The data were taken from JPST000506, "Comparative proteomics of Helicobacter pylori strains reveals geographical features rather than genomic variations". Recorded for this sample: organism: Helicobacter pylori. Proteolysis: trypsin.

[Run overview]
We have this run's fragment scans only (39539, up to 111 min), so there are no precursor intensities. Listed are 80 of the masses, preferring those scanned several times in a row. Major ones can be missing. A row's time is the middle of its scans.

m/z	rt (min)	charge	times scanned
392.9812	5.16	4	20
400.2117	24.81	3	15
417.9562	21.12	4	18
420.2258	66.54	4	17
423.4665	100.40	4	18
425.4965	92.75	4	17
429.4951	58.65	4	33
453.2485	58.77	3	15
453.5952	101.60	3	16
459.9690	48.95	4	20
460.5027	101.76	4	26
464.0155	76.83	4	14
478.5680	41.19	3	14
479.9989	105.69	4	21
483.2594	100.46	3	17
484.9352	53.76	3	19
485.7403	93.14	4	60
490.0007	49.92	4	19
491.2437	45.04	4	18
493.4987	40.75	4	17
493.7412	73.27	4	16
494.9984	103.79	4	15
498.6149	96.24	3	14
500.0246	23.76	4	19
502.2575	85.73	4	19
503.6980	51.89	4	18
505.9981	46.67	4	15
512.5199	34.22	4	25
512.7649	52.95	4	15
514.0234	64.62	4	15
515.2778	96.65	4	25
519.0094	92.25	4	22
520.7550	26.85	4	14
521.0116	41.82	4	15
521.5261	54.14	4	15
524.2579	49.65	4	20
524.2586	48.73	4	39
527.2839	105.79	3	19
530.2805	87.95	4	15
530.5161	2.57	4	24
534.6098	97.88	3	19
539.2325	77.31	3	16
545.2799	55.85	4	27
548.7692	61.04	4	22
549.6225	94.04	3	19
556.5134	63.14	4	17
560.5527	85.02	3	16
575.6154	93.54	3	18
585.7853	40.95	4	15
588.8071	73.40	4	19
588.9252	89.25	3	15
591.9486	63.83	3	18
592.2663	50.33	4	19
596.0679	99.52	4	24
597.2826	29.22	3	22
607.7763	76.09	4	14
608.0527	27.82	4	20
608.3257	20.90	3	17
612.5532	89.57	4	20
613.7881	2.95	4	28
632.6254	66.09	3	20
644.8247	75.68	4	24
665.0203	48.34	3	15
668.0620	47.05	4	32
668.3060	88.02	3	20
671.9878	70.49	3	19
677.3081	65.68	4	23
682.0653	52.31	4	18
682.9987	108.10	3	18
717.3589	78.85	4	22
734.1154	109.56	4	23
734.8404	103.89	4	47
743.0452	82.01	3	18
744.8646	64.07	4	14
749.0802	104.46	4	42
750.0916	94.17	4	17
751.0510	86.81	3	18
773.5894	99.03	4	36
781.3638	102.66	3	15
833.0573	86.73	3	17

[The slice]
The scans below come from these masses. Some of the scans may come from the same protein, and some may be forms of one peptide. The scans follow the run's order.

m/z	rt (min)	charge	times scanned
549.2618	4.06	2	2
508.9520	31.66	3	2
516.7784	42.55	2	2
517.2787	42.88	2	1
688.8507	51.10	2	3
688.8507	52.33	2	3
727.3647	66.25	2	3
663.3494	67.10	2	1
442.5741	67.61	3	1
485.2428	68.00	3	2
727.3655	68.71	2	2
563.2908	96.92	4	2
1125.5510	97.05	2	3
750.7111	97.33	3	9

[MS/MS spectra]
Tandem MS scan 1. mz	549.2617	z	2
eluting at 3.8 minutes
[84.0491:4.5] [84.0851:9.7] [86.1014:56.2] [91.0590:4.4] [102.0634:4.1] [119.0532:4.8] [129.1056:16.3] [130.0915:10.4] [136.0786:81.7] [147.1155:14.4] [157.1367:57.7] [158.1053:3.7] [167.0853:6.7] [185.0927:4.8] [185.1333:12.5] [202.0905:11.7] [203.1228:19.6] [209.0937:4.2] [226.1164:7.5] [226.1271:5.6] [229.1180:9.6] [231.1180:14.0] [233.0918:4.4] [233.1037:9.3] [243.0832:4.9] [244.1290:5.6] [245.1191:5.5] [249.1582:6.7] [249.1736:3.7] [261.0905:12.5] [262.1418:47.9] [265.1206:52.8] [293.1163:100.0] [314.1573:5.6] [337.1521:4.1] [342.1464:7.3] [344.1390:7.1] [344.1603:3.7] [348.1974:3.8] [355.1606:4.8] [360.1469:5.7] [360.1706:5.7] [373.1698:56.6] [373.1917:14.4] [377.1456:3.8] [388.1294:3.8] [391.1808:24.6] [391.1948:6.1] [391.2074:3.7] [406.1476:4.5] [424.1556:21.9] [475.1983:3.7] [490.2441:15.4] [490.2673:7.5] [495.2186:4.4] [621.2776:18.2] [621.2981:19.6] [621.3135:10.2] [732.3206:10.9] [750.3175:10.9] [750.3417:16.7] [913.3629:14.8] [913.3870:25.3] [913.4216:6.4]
Leading candidate: ALYEMVEDK, probability 99%
Fragment matches: int(YE) at 293.1163, imm. Y at 136.0786, a2 at 157.1367, y3-H2O at 373.1698, int(YE-CO) at 265.1206, y2 at 262.1418, y7 at 913.3870, y3 at 391.1808, int(YEM) at 424.1556, int(MV-CO) at 203.1228, y5 at 621.2981, y6 at 750.3417, y1-H2O at 129.1056, y4 at 490.2441, y1 at 147.1155, int(MV) at 231.1180, b2 at 185.1333, int(EM) at 261.0905, y6-H2O at 732.3206, y1-NH3 at 130.0915, int(VE) at 229.1180, y2-H2O at 244.1290, y2-NH3 at 245.1191, int(EM-H2O) at 243.0832, int(YEM-H2O) at 406.1476, b3 at 348.1974, int(MVED) at 475.1983

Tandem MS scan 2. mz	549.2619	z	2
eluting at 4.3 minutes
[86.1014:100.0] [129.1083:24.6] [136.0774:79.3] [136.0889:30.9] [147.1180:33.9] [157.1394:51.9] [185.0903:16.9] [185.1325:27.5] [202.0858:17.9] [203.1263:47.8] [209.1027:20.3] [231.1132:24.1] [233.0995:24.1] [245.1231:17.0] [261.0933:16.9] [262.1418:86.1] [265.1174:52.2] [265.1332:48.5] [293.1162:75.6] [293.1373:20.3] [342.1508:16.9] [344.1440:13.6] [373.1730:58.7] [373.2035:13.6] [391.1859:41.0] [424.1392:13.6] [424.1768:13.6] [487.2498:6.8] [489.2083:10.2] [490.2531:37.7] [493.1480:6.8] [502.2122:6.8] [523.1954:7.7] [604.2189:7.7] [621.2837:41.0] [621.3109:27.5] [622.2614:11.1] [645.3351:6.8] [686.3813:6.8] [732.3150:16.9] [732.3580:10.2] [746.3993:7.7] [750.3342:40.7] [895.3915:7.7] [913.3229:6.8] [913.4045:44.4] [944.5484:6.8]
The same precursor as scan 1. Shared peaks include scan 1's b2, y1, y2, y3, y4, y5, y6 and y7.
Leading candidate: ALYEMVEDK, probability 99%
Fragment matches: y2 at 262.1418, imm. Y at 136.0774, int(YE) at 293.1162, y3-H2O at 373.1730, int(YE-CO) at 265.1174, a2 at 157.1394, y7 at 913.4045, y3 at 391.1859, y5 at 621.2837, y6 at 750.3342, y4 at 490.2531, y1 at 147.1180, b2 at 185.1325, int(EM-CO) at 233.0995, y2-NH3 at 245.1231, int(EM) at 261.0933, y6-H2O at 732.3150, int(VED) at 344.1440, int(EMVE) at 489.2083, y7-H2O at 895.3915

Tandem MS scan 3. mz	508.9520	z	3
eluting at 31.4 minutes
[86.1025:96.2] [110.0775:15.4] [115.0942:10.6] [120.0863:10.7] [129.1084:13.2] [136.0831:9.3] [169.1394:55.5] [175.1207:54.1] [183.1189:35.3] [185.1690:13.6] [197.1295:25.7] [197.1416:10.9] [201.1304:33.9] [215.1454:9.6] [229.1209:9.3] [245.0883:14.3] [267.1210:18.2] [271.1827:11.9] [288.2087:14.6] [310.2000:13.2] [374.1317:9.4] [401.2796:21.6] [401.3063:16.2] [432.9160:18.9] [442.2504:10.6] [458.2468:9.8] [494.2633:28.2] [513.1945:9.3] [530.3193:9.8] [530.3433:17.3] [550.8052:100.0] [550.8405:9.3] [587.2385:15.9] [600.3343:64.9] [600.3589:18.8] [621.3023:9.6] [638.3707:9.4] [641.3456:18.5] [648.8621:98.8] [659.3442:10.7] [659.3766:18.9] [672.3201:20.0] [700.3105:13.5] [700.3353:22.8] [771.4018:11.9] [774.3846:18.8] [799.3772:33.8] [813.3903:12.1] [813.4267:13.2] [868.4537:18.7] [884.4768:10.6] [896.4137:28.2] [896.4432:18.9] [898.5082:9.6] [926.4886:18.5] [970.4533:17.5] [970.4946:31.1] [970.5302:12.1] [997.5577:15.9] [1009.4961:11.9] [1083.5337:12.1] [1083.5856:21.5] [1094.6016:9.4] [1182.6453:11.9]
Leading candidate: LDPVIGRDEEIIR, probability 99%
Fragment matches: y9²⁺ at 550.8052, y11²⁺ at 648.8621, y10²⁺ at 600.3343, y1 at 175.1207, a2 at 201.1304, y8-NH3 at 970.4946, y8²⁺ at 494.2633, int(PV) at 197.1295, y3 at 401.2796, y9-NH3 at 1083.5856, y11³⁺ at 432.9160, y5 at 659.3766, y6 at 774.3846, y5-H2O at 641.3456, y2 at 288.2087, y2-NH3 at 271.1827, y10-NH3 at 1182.6453, y4 at 530.3193, b2 at 229.1209

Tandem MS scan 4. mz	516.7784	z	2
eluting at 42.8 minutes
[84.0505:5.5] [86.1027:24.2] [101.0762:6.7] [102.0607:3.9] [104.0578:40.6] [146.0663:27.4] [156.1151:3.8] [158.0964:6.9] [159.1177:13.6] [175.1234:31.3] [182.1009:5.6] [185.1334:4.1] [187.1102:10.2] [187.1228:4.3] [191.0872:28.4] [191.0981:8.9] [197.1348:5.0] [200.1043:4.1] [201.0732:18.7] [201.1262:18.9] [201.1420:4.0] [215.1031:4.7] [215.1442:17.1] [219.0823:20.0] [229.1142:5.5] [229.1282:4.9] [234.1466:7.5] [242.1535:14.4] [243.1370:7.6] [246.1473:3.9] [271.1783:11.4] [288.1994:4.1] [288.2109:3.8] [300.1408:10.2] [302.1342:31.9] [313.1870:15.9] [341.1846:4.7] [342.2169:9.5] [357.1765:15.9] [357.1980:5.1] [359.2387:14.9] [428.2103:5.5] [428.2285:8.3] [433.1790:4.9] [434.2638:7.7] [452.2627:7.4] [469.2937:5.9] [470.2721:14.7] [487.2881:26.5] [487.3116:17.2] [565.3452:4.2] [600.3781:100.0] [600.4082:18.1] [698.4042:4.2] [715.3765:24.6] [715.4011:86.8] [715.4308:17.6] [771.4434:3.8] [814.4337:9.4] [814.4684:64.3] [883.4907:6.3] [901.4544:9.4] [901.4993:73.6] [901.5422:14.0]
Leading candidate: MSVDIQALR, probability 99%
Fragment matches: y5 at 600.3781, y6 at 715.4011, y8 at 901.4993, y7 at 814.4684, int(SVD) at 302.1342, a2 at 191.0872, y4 at 487.2881, b2 at 219.0823, b2-H2O at 201.0732, int(IQA) at 313.1870, int(DIQ) at 357.1765, y3 at 359.2387, y4-NH3 at 470.2721, y2-NH3 at 271.1783, b3-H2O at 300.1408, y3-NH3 at 342.2169, y1-NH3 at 158.0964, y8-H2O at 883.4907, int(DI) at 229.1142, int(DIQA) at 428.2103, b4 at 433.1790, int(VD) at 215.1031, int(QA) at 200.1043, y2 at 288.1994

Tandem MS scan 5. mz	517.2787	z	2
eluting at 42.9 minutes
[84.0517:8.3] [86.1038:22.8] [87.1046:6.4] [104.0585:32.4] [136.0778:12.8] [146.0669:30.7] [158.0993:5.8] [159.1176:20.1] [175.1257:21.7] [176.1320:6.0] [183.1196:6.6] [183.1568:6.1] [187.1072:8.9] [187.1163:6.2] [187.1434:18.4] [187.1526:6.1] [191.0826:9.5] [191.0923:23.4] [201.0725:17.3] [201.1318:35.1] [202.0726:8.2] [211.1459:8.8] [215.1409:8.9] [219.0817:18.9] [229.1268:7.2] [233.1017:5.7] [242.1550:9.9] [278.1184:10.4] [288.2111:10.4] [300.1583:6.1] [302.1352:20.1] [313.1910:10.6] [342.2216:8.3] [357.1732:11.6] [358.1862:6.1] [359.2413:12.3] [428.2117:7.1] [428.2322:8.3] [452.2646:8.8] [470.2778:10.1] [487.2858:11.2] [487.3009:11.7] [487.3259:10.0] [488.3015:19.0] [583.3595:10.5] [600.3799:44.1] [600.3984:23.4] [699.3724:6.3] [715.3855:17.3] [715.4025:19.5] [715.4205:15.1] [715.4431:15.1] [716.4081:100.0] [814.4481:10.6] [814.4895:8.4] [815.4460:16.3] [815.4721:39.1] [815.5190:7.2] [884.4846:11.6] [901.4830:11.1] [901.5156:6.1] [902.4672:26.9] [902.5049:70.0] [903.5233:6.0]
Leading candidate: MSVDIQALR isolated at M+1, probability 99%
Fragment matches: y6 isotope at 716.4081, y8 isotope at 902.5049, y5 at 600.3799, y1 at 175.1257, int(SVD) at 302.1352, y6 at 715.4025, b2 at 219.0817, b2-H2O at 201.0725, y3 at 359.2413, y4 at 487.3009, int(DIQ) at 357.1732, y8-NH3 at 884.4846, int(IQA) at 313.1910, y5-NH3 at 583.3595, y2 at 288.2111, y4-NH3 at 470.2778, a2 at 191.0826, y7 at 814.4895, y3-NH3 at 342.2216, int(DIQA) at 428.2117, y8 at 901.5156, y1 isotope at 176.1320, y8 2nd isotope at 903.5233, y1-NH3 at 158.0993

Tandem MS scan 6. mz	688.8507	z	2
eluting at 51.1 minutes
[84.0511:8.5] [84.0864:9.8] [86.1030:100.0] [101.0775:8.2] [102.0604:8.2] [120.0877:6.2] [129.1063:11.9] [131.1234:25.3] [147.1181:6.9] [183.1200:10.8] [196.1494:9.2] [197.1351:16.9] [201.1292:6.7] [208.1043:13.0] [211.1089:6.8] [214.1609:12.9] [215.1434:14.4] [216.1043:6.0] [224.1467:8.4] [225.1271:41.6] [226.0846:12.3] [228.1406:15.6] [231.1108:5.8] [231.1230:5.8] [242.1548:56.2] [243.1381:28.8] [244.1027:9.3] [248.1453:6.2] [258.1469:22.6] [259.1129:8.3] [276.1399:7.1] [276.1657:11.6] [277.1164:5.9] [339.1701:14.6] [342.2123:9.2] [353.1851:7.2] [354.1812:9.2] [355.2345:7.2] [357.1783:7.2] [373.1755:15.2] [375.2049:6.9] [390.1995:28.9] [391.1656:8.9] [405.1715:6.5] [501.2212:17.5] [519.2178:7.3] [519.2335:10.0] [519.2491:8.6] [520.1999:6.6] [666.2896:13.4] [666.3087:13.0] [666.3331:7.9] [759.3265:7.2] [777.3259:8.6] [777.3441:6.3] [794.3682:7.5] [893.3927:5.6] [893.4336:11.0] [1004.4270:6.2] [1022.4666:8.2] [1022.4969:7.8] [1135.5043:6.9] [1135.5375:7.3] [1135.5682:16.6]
Leading candidate: IQLEVQFENEK, probability 99%
Fragment matches: b2 at 242.1548, b2-NH3 at 225.1271, y3 at 390.1995, y2-H2O at 258.1469, y4-H2O at 501.2212, y9 at 1135.5682, y3-NH3 at 373.1755, int(EVQ-H2O) at 339.1701, y5 at 666.3087, a2 at 214.1609, y7 at 893.4336, y4 at 519.2335, int(FEN) at 391.1656, b2-H2O at 224.1467, y8 at 1022.4666, y6 at 794.3682, int(QFEN) at 519.2178, b3 at 355.2345, int(EVQ) at 357.1783, int(VQF) at 375.2049, y1 at 147.1181, int(FENE) at 520.1999, int(QFE) at 405.1715, y6-NH3 at 777.3441

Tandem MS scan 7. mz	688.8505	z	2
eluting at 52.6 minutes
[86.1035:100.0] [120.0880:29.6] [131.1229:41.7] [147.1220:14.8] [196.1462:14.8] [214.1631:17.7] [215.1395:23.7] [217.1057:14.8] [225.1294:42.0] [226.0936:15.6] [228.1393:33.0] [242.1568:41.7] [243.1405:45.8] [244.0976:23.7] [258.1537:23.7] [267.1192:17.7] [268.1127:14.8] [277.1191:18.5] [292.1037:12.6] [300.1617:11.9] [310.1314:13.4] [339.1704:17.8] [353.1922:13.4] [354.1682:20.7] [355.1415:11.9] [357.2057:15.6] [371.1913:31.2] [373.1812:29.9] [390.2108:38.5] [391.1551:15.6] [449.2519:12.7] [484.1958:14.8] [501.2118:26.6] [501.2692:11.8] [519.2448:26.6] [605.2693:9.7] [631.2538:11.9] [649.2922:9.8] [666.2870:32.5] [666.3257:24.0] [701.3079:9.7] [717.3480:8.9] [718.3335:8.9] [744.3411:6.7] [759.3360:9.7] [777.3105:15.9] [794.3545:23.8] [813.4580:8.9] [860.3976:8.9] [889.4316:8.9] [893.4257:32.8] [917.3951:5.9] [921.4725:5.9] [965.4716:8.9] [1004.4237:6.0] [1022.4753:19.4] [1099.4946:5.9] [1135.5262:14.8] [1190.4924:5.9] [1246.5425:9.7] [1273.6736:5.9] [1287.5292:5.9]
The same precursor as scan 6, but 2 min later. The peaks in common include that scan's b2, y4, y6, y7 and y8.
Leading candidate: IQLEVQFENEK, probability 99%
Fragment matches: b2-NH3 at 225.1294, b2 at 242.1568, y3 at 390.2108, y7 at 893.4257, int(QLE) at 371.1913, y3-NH3 at 373.1812, y4-H2O at 501.2118, y4 at 519.2448, y5 at 666.3257, y6 at 794.3545, y2-H2O at 258.1537, y8 at 1022.4753, a2 at 214.1631, y6-NH3 at 777.3105, y9 at 1135.5262, y5-NH3 at 649.2922

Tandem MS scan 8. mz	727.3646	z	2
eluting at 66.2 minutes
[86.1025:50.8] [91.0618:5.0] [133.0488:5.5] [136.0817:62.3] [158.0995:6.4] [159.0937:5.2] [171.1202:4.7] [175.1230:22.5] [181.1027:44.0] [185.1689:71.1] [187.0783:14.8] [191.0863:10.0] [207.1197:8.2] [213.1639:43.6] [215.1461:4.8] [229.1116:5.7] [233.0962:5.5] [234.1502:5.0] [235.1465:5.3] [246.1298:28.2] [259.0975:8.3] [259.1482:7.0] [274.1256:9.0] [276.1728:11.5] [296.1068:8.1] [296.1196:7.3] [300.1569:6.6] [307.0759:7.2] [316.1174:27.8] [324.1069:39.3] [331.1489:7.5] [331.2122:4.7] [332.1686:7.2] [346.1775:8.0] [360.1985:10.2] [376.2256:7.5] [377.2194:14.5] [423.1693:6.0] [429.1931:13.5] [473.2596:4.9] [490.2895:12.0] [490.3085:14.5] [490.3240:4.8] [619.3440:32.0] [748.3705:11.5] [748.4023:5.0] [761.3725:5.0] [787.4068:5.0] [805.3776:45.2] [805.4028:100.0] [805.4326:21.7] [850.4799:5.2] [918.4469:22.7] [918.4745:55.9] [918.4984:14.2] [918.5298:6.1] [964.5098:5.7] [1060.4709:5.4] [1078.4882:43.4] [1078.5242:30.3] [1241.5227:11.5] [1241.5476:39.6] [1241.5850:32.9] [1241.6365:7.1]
Leading candidate: IVYC(+57.02)IGEELTTR, probability 99%
Fragment matches: y7 at 805.4028, a2 at 185.1689, b2 at 213.1639, y10 at 1241.5850, y5 at 619.3440, y9 at 1078.5242, int(GEE) at 316.1174, y1 at 175.1230, y3 at 377.2194, y8 at 918.4984, y4 at 490.2895, y6 at 748.3705, y2 at 276.1728, y3-NH3 at 360.1985, int(C(+57.02)IG) at 331.1489, b3 at 376.2256, y2-NH3 at 259.1482, int(IGE) at 300.1569, y1-NH3 at 158.0995, int(VYC(+57.02)) at 423.1693, y9-H2O at 1060.4709, y7-H2O at 787.4068, y4-NH3 at 473.2596

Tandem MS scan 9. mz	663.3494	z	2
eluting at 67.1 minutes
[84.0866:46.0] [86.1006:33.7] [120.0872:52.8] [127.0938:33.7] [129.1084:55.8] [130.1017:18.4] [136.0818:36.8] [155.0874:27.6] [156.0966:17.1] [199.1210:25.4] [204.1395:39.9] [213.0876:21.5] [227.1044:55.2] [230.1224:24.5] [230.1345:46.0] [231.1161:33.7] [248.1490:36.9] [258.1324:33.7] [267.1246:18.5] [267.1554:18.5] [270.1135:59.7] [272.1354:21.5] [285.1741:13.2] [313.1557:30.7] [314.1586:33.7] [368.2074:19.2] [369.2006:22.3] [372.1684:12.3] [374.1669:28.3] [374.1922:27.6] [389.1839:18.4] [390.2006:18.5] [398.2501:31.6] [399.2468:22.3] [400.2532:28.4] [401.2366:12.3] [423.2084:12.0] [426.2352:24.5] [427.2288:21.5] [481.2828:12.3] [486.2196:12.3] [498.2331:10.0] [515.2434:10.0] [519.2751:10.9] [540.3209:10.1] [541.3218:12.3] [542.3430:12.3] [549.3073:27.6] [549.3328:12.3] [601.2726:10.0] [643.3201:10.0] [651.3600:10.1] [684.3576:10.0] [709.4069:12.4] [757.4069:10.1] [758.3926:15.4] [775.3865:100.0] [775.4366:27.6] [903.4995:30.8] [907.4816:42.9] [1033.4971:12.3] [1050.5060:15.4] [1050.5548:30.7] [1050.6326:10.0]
Leading candidate: QFFKPEFLNR, probability 99%
Fragment matches: y6 at 775.3865, a2 at 248.1490, b2-H2O at 258.1324, y7 at 903.4995, y8 at 1050.5548, int(PEF) at 374.1669, y4 at 549.3073, y2-NH3 at 272.1354, int(EFL) at 390.2006, b6²⁺ at 389.1839, y6-NH3 at 758.3926, y8-NH3 at 1033.4971, b3 at 423.2084, b8²⁺ at 519.2751, y6-H2O at 757.4069

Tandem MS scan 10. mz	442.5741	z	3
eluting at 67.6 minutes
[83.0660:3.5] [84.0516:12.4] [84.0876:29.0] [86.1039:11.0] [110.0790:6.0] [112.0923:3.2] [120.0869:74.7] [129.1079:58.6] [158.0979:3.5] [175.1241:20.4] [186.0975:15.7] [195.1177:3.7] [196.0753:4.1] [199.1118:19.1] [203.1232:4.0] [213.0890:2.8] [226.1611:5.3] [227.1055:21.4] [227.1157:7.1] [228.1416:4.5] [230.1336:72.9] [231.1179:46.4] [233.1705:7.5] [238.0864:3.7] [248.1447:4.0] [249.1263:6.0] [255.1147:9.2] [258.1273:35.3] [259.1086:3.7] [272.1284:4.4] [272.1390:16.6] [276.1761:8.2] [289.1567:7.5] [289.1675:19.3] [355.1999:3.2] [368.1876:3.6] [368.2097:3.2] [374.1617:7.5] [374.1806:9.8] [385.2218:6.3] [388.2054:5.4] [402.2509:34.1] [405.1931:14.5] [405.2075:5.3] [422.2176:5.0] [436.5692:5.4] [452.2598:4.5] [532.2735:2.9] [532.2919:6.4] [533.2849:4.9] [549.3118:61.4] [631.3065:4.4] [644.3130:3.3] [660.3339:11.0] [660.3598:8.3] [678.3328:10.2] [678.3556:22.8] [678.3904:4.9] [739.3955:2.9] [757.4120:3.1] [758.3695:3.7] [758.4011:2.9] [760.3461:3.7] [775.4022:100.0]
Leading candidate: QFFKPEFLNR, probability 99%
Fragment matches: y6 at 775.4022, y4 at 549.3118, b2-H2O at 258.1273, y3 at 402.2509, y5 at 678.3556, int(PE) at 227.1055, y1 at 175.1241, y2-NH3 at 272.1390, b3-H2O at 405.1931, y5-H2O at 660.3339, y2 at 289.1567, y4-NH3 at 532.2919, y3-NH3 at 385.2218, y6²⁺ at 388.2054, parent-H2O³⁺ at 436.5692, b4-H2O at 533.2849, y7²⁺ at 452.2598, b5-NH3 at 631.3065, a2 at 248.1447, y6-NH3 at 758.3695, b6-NH3 at 760.3461, b2-NH3 at 259.1086, y1-NH3 at 158.0979, int(KPE) at 355.1999, y6-H2O at 757.4120

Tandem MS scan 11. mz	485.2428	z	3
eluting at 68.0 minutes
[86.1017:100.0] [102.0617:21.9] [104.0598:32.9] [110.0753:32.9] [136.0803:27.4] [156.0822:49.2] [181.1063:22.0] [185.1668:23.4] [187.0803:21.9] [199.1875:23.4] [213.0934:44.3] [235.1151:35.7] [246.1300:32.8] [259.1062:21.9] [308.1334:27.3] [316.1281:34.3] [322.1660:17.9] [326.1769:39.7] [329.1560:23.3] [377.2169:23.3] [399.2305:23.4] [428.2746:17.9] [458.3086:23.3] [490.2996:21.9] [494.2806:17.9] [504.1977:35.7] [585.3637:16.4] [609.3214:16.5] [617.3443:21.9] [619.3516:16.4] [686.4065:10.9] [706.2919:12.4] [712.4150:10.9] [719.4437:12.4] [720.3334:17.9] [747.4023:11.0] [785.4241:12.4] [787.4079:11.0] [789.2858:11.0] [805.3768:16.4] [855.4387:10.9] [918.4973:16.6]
Same neutral mass as scan 8, in a different charge state, but 2 min later. Shared peaks include scan 8's y3, y4, y5 and y8.
Leading candidate: IVYC(+57.02)IGEELTTR, probability 90%
Fragment matches: a2 at 185.1668, y3 at 377.2169, y4 at 490.2996, y8 at 918.4973, y5 at 619.3516, y7-H2O at 787.4079

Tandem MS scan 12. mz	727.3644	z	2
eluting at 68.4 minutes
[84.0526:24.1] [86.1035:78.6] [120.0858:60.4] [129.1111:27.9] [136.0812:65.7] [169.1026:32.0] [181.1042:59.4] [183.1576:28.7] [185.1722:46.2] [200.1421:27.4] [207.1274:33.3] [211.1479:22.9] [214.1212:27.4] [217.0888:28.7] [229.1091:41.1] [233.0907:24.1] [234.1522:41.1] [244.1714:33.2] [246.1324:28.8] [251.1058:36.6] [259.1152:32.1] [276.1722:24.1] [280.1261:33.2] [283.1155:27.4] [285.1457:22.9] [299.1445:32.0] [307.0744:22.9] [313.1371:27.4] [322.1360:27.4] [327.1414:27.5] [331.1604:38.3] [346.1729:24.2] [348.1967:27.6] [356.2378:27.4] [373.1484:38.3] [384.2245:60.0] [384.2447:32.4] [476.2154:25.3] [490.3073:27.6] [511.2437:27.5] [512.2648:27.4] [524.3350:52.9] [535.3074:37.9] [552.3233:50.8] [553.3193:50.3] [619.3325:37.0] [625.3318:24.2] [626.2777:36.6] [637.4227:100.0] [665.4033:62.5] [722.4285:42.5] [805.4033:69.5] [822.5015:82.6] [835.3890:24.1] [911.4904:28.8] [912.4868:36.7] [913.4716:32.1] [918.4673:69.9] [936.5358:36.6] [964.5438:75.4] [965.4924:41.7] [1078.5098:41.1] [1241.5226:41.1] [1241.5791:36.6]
Same precursor as scan 8, but 2 min later. Shared peaks include scan 8's y2, y5, y7, y9 and y10.
Leading candidate: IVYC(+57.02)IGEELTTR, probability 90%
Fragment matches: y8 at 918.4673, y7 at 805.4033, a2 at 185.1722, y9 at 1078.5098, y5 at 619.3325, y10 at 1241.5791, imm. R at 129.1111, y4 at 490.3073, y2 at 276.1722, b7 at 835.3890

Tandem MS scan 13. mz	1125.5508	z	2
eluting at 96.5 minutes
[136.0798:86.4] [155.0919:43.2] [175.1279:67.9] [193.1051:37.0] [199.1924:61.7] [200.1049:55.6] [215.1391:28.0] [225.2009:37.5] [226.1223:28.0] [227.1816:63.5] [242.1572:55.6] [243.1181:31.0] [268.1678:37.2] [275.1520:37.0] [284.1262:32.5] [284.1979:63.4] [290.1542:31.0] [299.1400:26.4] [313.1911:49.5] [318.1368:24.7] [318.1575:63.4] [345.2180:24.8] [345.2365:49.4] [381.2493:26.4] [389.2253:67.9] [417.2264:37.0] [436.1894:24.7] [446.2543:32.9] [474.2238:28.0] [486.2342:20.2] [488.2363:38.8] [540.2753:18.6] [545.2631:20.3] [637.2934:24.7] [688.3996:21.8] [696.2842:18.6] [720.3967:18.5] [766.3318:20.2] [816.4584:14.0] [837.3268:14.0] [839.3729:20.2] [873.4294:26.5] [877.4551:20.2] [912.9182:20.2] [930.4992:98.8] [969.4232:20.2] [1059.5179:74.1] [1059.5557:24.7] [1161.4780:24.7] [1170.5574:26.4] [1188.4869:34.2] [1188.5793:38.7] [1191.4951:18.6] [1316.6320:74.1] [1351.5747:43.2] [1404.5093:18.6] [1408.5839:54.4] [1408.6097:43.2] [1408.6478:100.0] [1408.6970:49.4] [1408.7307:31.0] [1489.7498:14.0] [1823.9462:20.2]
Leading candidate: LIGAAPGYVGYEEGGQLTEAVR, probability 90%
Fragment matches: y13 at 1408.6478, y9 at 930.4992, b2 at 227.1816, b3 at 284.1979, int(GAA) at 200.1049, int(IGAA) at 313.1911, y11 at 1188.5793, int(APG) at 226.1223, y11-H2O at 1170.5574, y3 at 345.2180, int(PGYVGY) at 637.2934, y10 at 1059.5557, y6 at 688.3996, y17²⁺ at 912.9182, y7 at 816.4584, y14-H2O at 1489.7498

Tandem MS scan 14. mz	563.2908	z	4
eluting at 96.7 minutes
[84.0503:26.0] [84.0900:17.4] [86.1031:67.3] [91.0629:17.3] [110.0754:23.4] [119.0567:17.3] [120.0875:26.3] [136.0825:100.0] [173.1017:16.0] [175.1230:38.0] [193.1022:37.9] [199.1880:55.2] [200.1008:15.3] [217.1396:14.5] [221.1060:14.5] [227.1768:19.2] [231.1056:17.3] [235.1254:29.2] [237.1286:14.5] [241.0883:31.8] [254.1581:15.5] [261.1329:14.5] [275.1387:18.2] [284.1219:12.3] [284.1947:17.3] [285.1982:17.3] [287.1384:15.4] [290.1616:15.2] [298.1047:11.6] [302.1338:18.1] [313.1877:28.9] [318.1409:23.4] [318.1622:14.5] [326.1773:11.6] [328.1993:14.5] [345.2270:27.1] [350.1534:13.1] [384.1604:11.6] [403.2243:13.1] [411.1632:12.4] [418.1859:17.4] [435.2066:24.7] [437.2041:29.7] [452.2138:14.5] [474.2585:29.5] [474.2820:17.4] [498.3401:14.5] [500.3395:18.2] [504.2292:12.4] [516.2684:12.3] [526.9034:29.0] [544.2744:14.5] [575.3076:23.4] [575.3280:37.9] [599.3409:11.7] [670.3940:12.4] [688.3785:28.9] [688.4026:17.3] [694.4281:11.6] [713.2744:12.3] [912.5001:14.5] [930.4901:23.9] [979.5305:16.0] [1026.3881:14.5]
Same neutral mass as scan 13, in a different charge state and at about the same time. Recurring here: that scan's b2, b3, y3, y6 and y9.
Leading candidate: LIGAAPGYVGYEEGGQLTEAVR, probability 90%
Fragment matches: a2 at 199.1880, y1 at 175.1230, y4 at 474.2585, int(IGAA) at 313.1877, y3 at 345.2270, y9 at 930.4901, int(PGY) at 318.1409, y5 at 575.3076, b2 at 227.1768, int(TEA) at 302.1338, b3 at 284.1947, y6 at 688.4026, int(GAA) at 200.1008, y3-NH3 at 328.1993, y9-H2O at 912.5001, y6-H2O at 670.3940, int(TEA-H2O) at 284.1219

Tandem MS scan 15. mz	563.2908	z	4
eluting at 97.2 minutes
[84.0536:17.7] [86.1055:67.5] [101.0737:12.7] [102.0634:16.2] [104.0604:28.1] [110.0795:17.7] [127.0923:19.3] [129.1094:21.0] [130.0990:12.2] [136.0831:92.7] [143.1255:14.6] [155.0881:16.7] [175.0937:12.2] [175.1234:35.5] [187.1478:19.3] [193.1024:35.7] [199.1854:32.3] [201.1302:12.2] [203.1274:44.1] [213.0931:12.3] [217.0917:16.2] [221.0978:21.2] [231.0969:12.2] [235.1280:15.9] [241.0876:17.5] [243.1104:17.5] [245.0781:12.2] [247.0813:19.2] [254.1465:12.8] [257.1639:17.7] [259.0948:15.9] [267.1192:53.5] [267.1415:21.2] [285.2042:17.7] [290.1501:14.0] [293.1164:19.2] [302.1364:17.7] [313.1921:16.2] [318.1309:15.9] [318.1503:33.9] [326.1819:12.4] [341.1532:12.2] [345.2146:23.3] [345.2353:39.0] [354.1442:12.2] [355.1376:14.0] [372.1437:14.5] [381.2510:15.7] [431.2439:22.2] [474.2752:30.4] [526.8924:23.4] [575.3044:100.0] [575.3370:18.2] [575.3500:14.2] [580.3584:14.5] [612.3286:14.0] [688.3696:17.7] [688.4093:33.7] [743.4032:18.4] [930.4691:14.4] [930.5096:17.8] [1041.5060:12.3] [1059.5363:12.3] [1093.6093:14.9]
Same precursor as scan 14. Shared peaks include that scan's y1, y5, y6 and y9.
Leading candidate: LIGAAPGYVGYEEGGQLTEAVR, probability 90%
Fragment matches: y5 at 575.3044, y1 at 175.1234, int(PGY) at 318.1503, y6 at 688.4093, a2 at 199.1854, y4 at 474.2752, y3 at 345.2146, b8 at 743.4032, y9 at 930.5096, y2-NH3 at 257.1639, int(TEA) at 302.1364, int(GGQ) at 243.1104, int(IGAA) at 313.1921, b7 at 580.3584, imm. Q at 101.0737, y10-H2O at 1041.5060, y10 at 1059.5363

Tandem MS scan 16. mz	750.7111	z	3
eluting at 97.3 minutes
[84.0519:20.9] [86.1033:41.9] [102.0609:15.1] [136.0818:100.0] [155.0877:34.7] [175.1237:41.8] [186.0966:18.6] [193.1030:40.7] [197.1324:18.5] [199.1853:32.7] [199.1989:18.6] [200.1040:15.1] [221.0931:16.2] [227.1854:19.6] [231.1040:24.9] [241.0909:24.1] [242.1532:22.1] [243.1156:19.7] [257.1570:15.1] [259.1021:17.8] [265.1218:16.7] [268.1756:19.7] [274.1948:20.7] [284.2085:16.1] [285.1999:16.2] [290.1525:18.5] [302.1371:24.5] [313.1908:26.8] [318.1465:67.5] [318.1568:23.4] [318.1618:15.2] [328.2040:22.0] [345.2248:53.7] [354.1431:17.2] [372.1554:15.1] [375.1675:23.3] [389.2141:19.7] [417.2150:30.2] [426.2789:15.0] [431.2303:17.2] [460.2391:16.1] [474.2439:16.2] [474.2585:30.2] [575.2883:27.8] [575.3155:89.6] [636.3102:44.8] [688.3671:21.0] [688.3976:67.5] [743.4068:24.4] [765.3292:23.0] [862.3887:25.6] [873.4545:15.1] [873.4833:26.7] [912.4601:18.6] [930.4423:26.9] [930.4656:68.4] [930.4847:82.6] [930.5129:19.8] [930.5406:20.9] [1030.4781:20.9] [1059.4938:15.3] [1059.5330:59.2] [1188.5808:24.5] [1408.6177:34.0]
The same neutral mass as scan 14, in a different charge state. Shared peaks include that scan's y1, y3, y4, y5 and y6.
Leading candidate: LIGAAPGYVGYEEGGQLTEAVR, probability 99%
Fragment matches: y5 at 575.3155, int(PGY) at 318.1465, y6 at 688.3976, y10 at 1059.5330, y3 at 345.2248, y1 at 175.1237, y13 at 1408.6177, a2 at 199.1853, int(PGYV) at 417.2150, y4 at 474.2585, int(IGAA) at 313.1908, y8 at 873.4833, int(TEA) at 302.1371, y11 at 1188.5808, b8 at 743.4068, int(IGA) at 242.1532, y3-NH3 at 328.2040, y2 at 274.1948, y9 at 930.5129, y9-H2O at 912.4601, int(EGGQ) at 372.1554, y2-NH3 at 257.1570, int(GAA) at 200.1040, b5 at 426.2789

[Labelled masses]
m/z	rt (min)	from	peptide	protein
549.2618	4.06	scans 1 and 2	ALYEMVEDK	clpB
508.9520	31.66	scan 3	LDPVIGRDEEIIR	clpB
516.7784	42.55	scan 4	MSVDIQALR	a variant or close relative of clpB
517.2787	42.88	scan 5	MSVDIQALR isolated at M+1	a variant or close relative of clpB
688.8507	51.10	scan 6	IQLEVQFENEK	a variant or close relative of clpB
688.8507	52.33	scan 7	IQLEVQFENEK	a variant or close relative of clpB
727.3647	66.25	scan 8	IVYC(+57.02)IGEELTTR	tpiA
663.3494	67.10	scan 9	QFFKPEFLNR	clpB
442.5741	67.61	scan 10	QFFKPEFLNR	clpB
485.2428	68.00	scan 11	IVYC(+57.02)IGEELTTR	tpiA
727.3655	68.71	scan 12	IVYC(+57.02)IGEELTTR	tpiA
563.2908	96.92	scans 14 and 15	LIGAAPGYVGYEEGGQLTEAVR	clpB
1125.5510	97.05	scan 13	LIGAAPGYVGYEEGGQLTEAVR	clpB
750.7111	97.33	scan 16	LIGAAPGYVGYEEGGQLTEAVR	clpB

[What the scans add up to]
- Scans 1, 2, 3, 4, 5, 6, 7, 9, 10, 13, 14, 15 and 16: 6 peptides of Chaperone protein ClpB (clpB, P71404) or of its close relatives.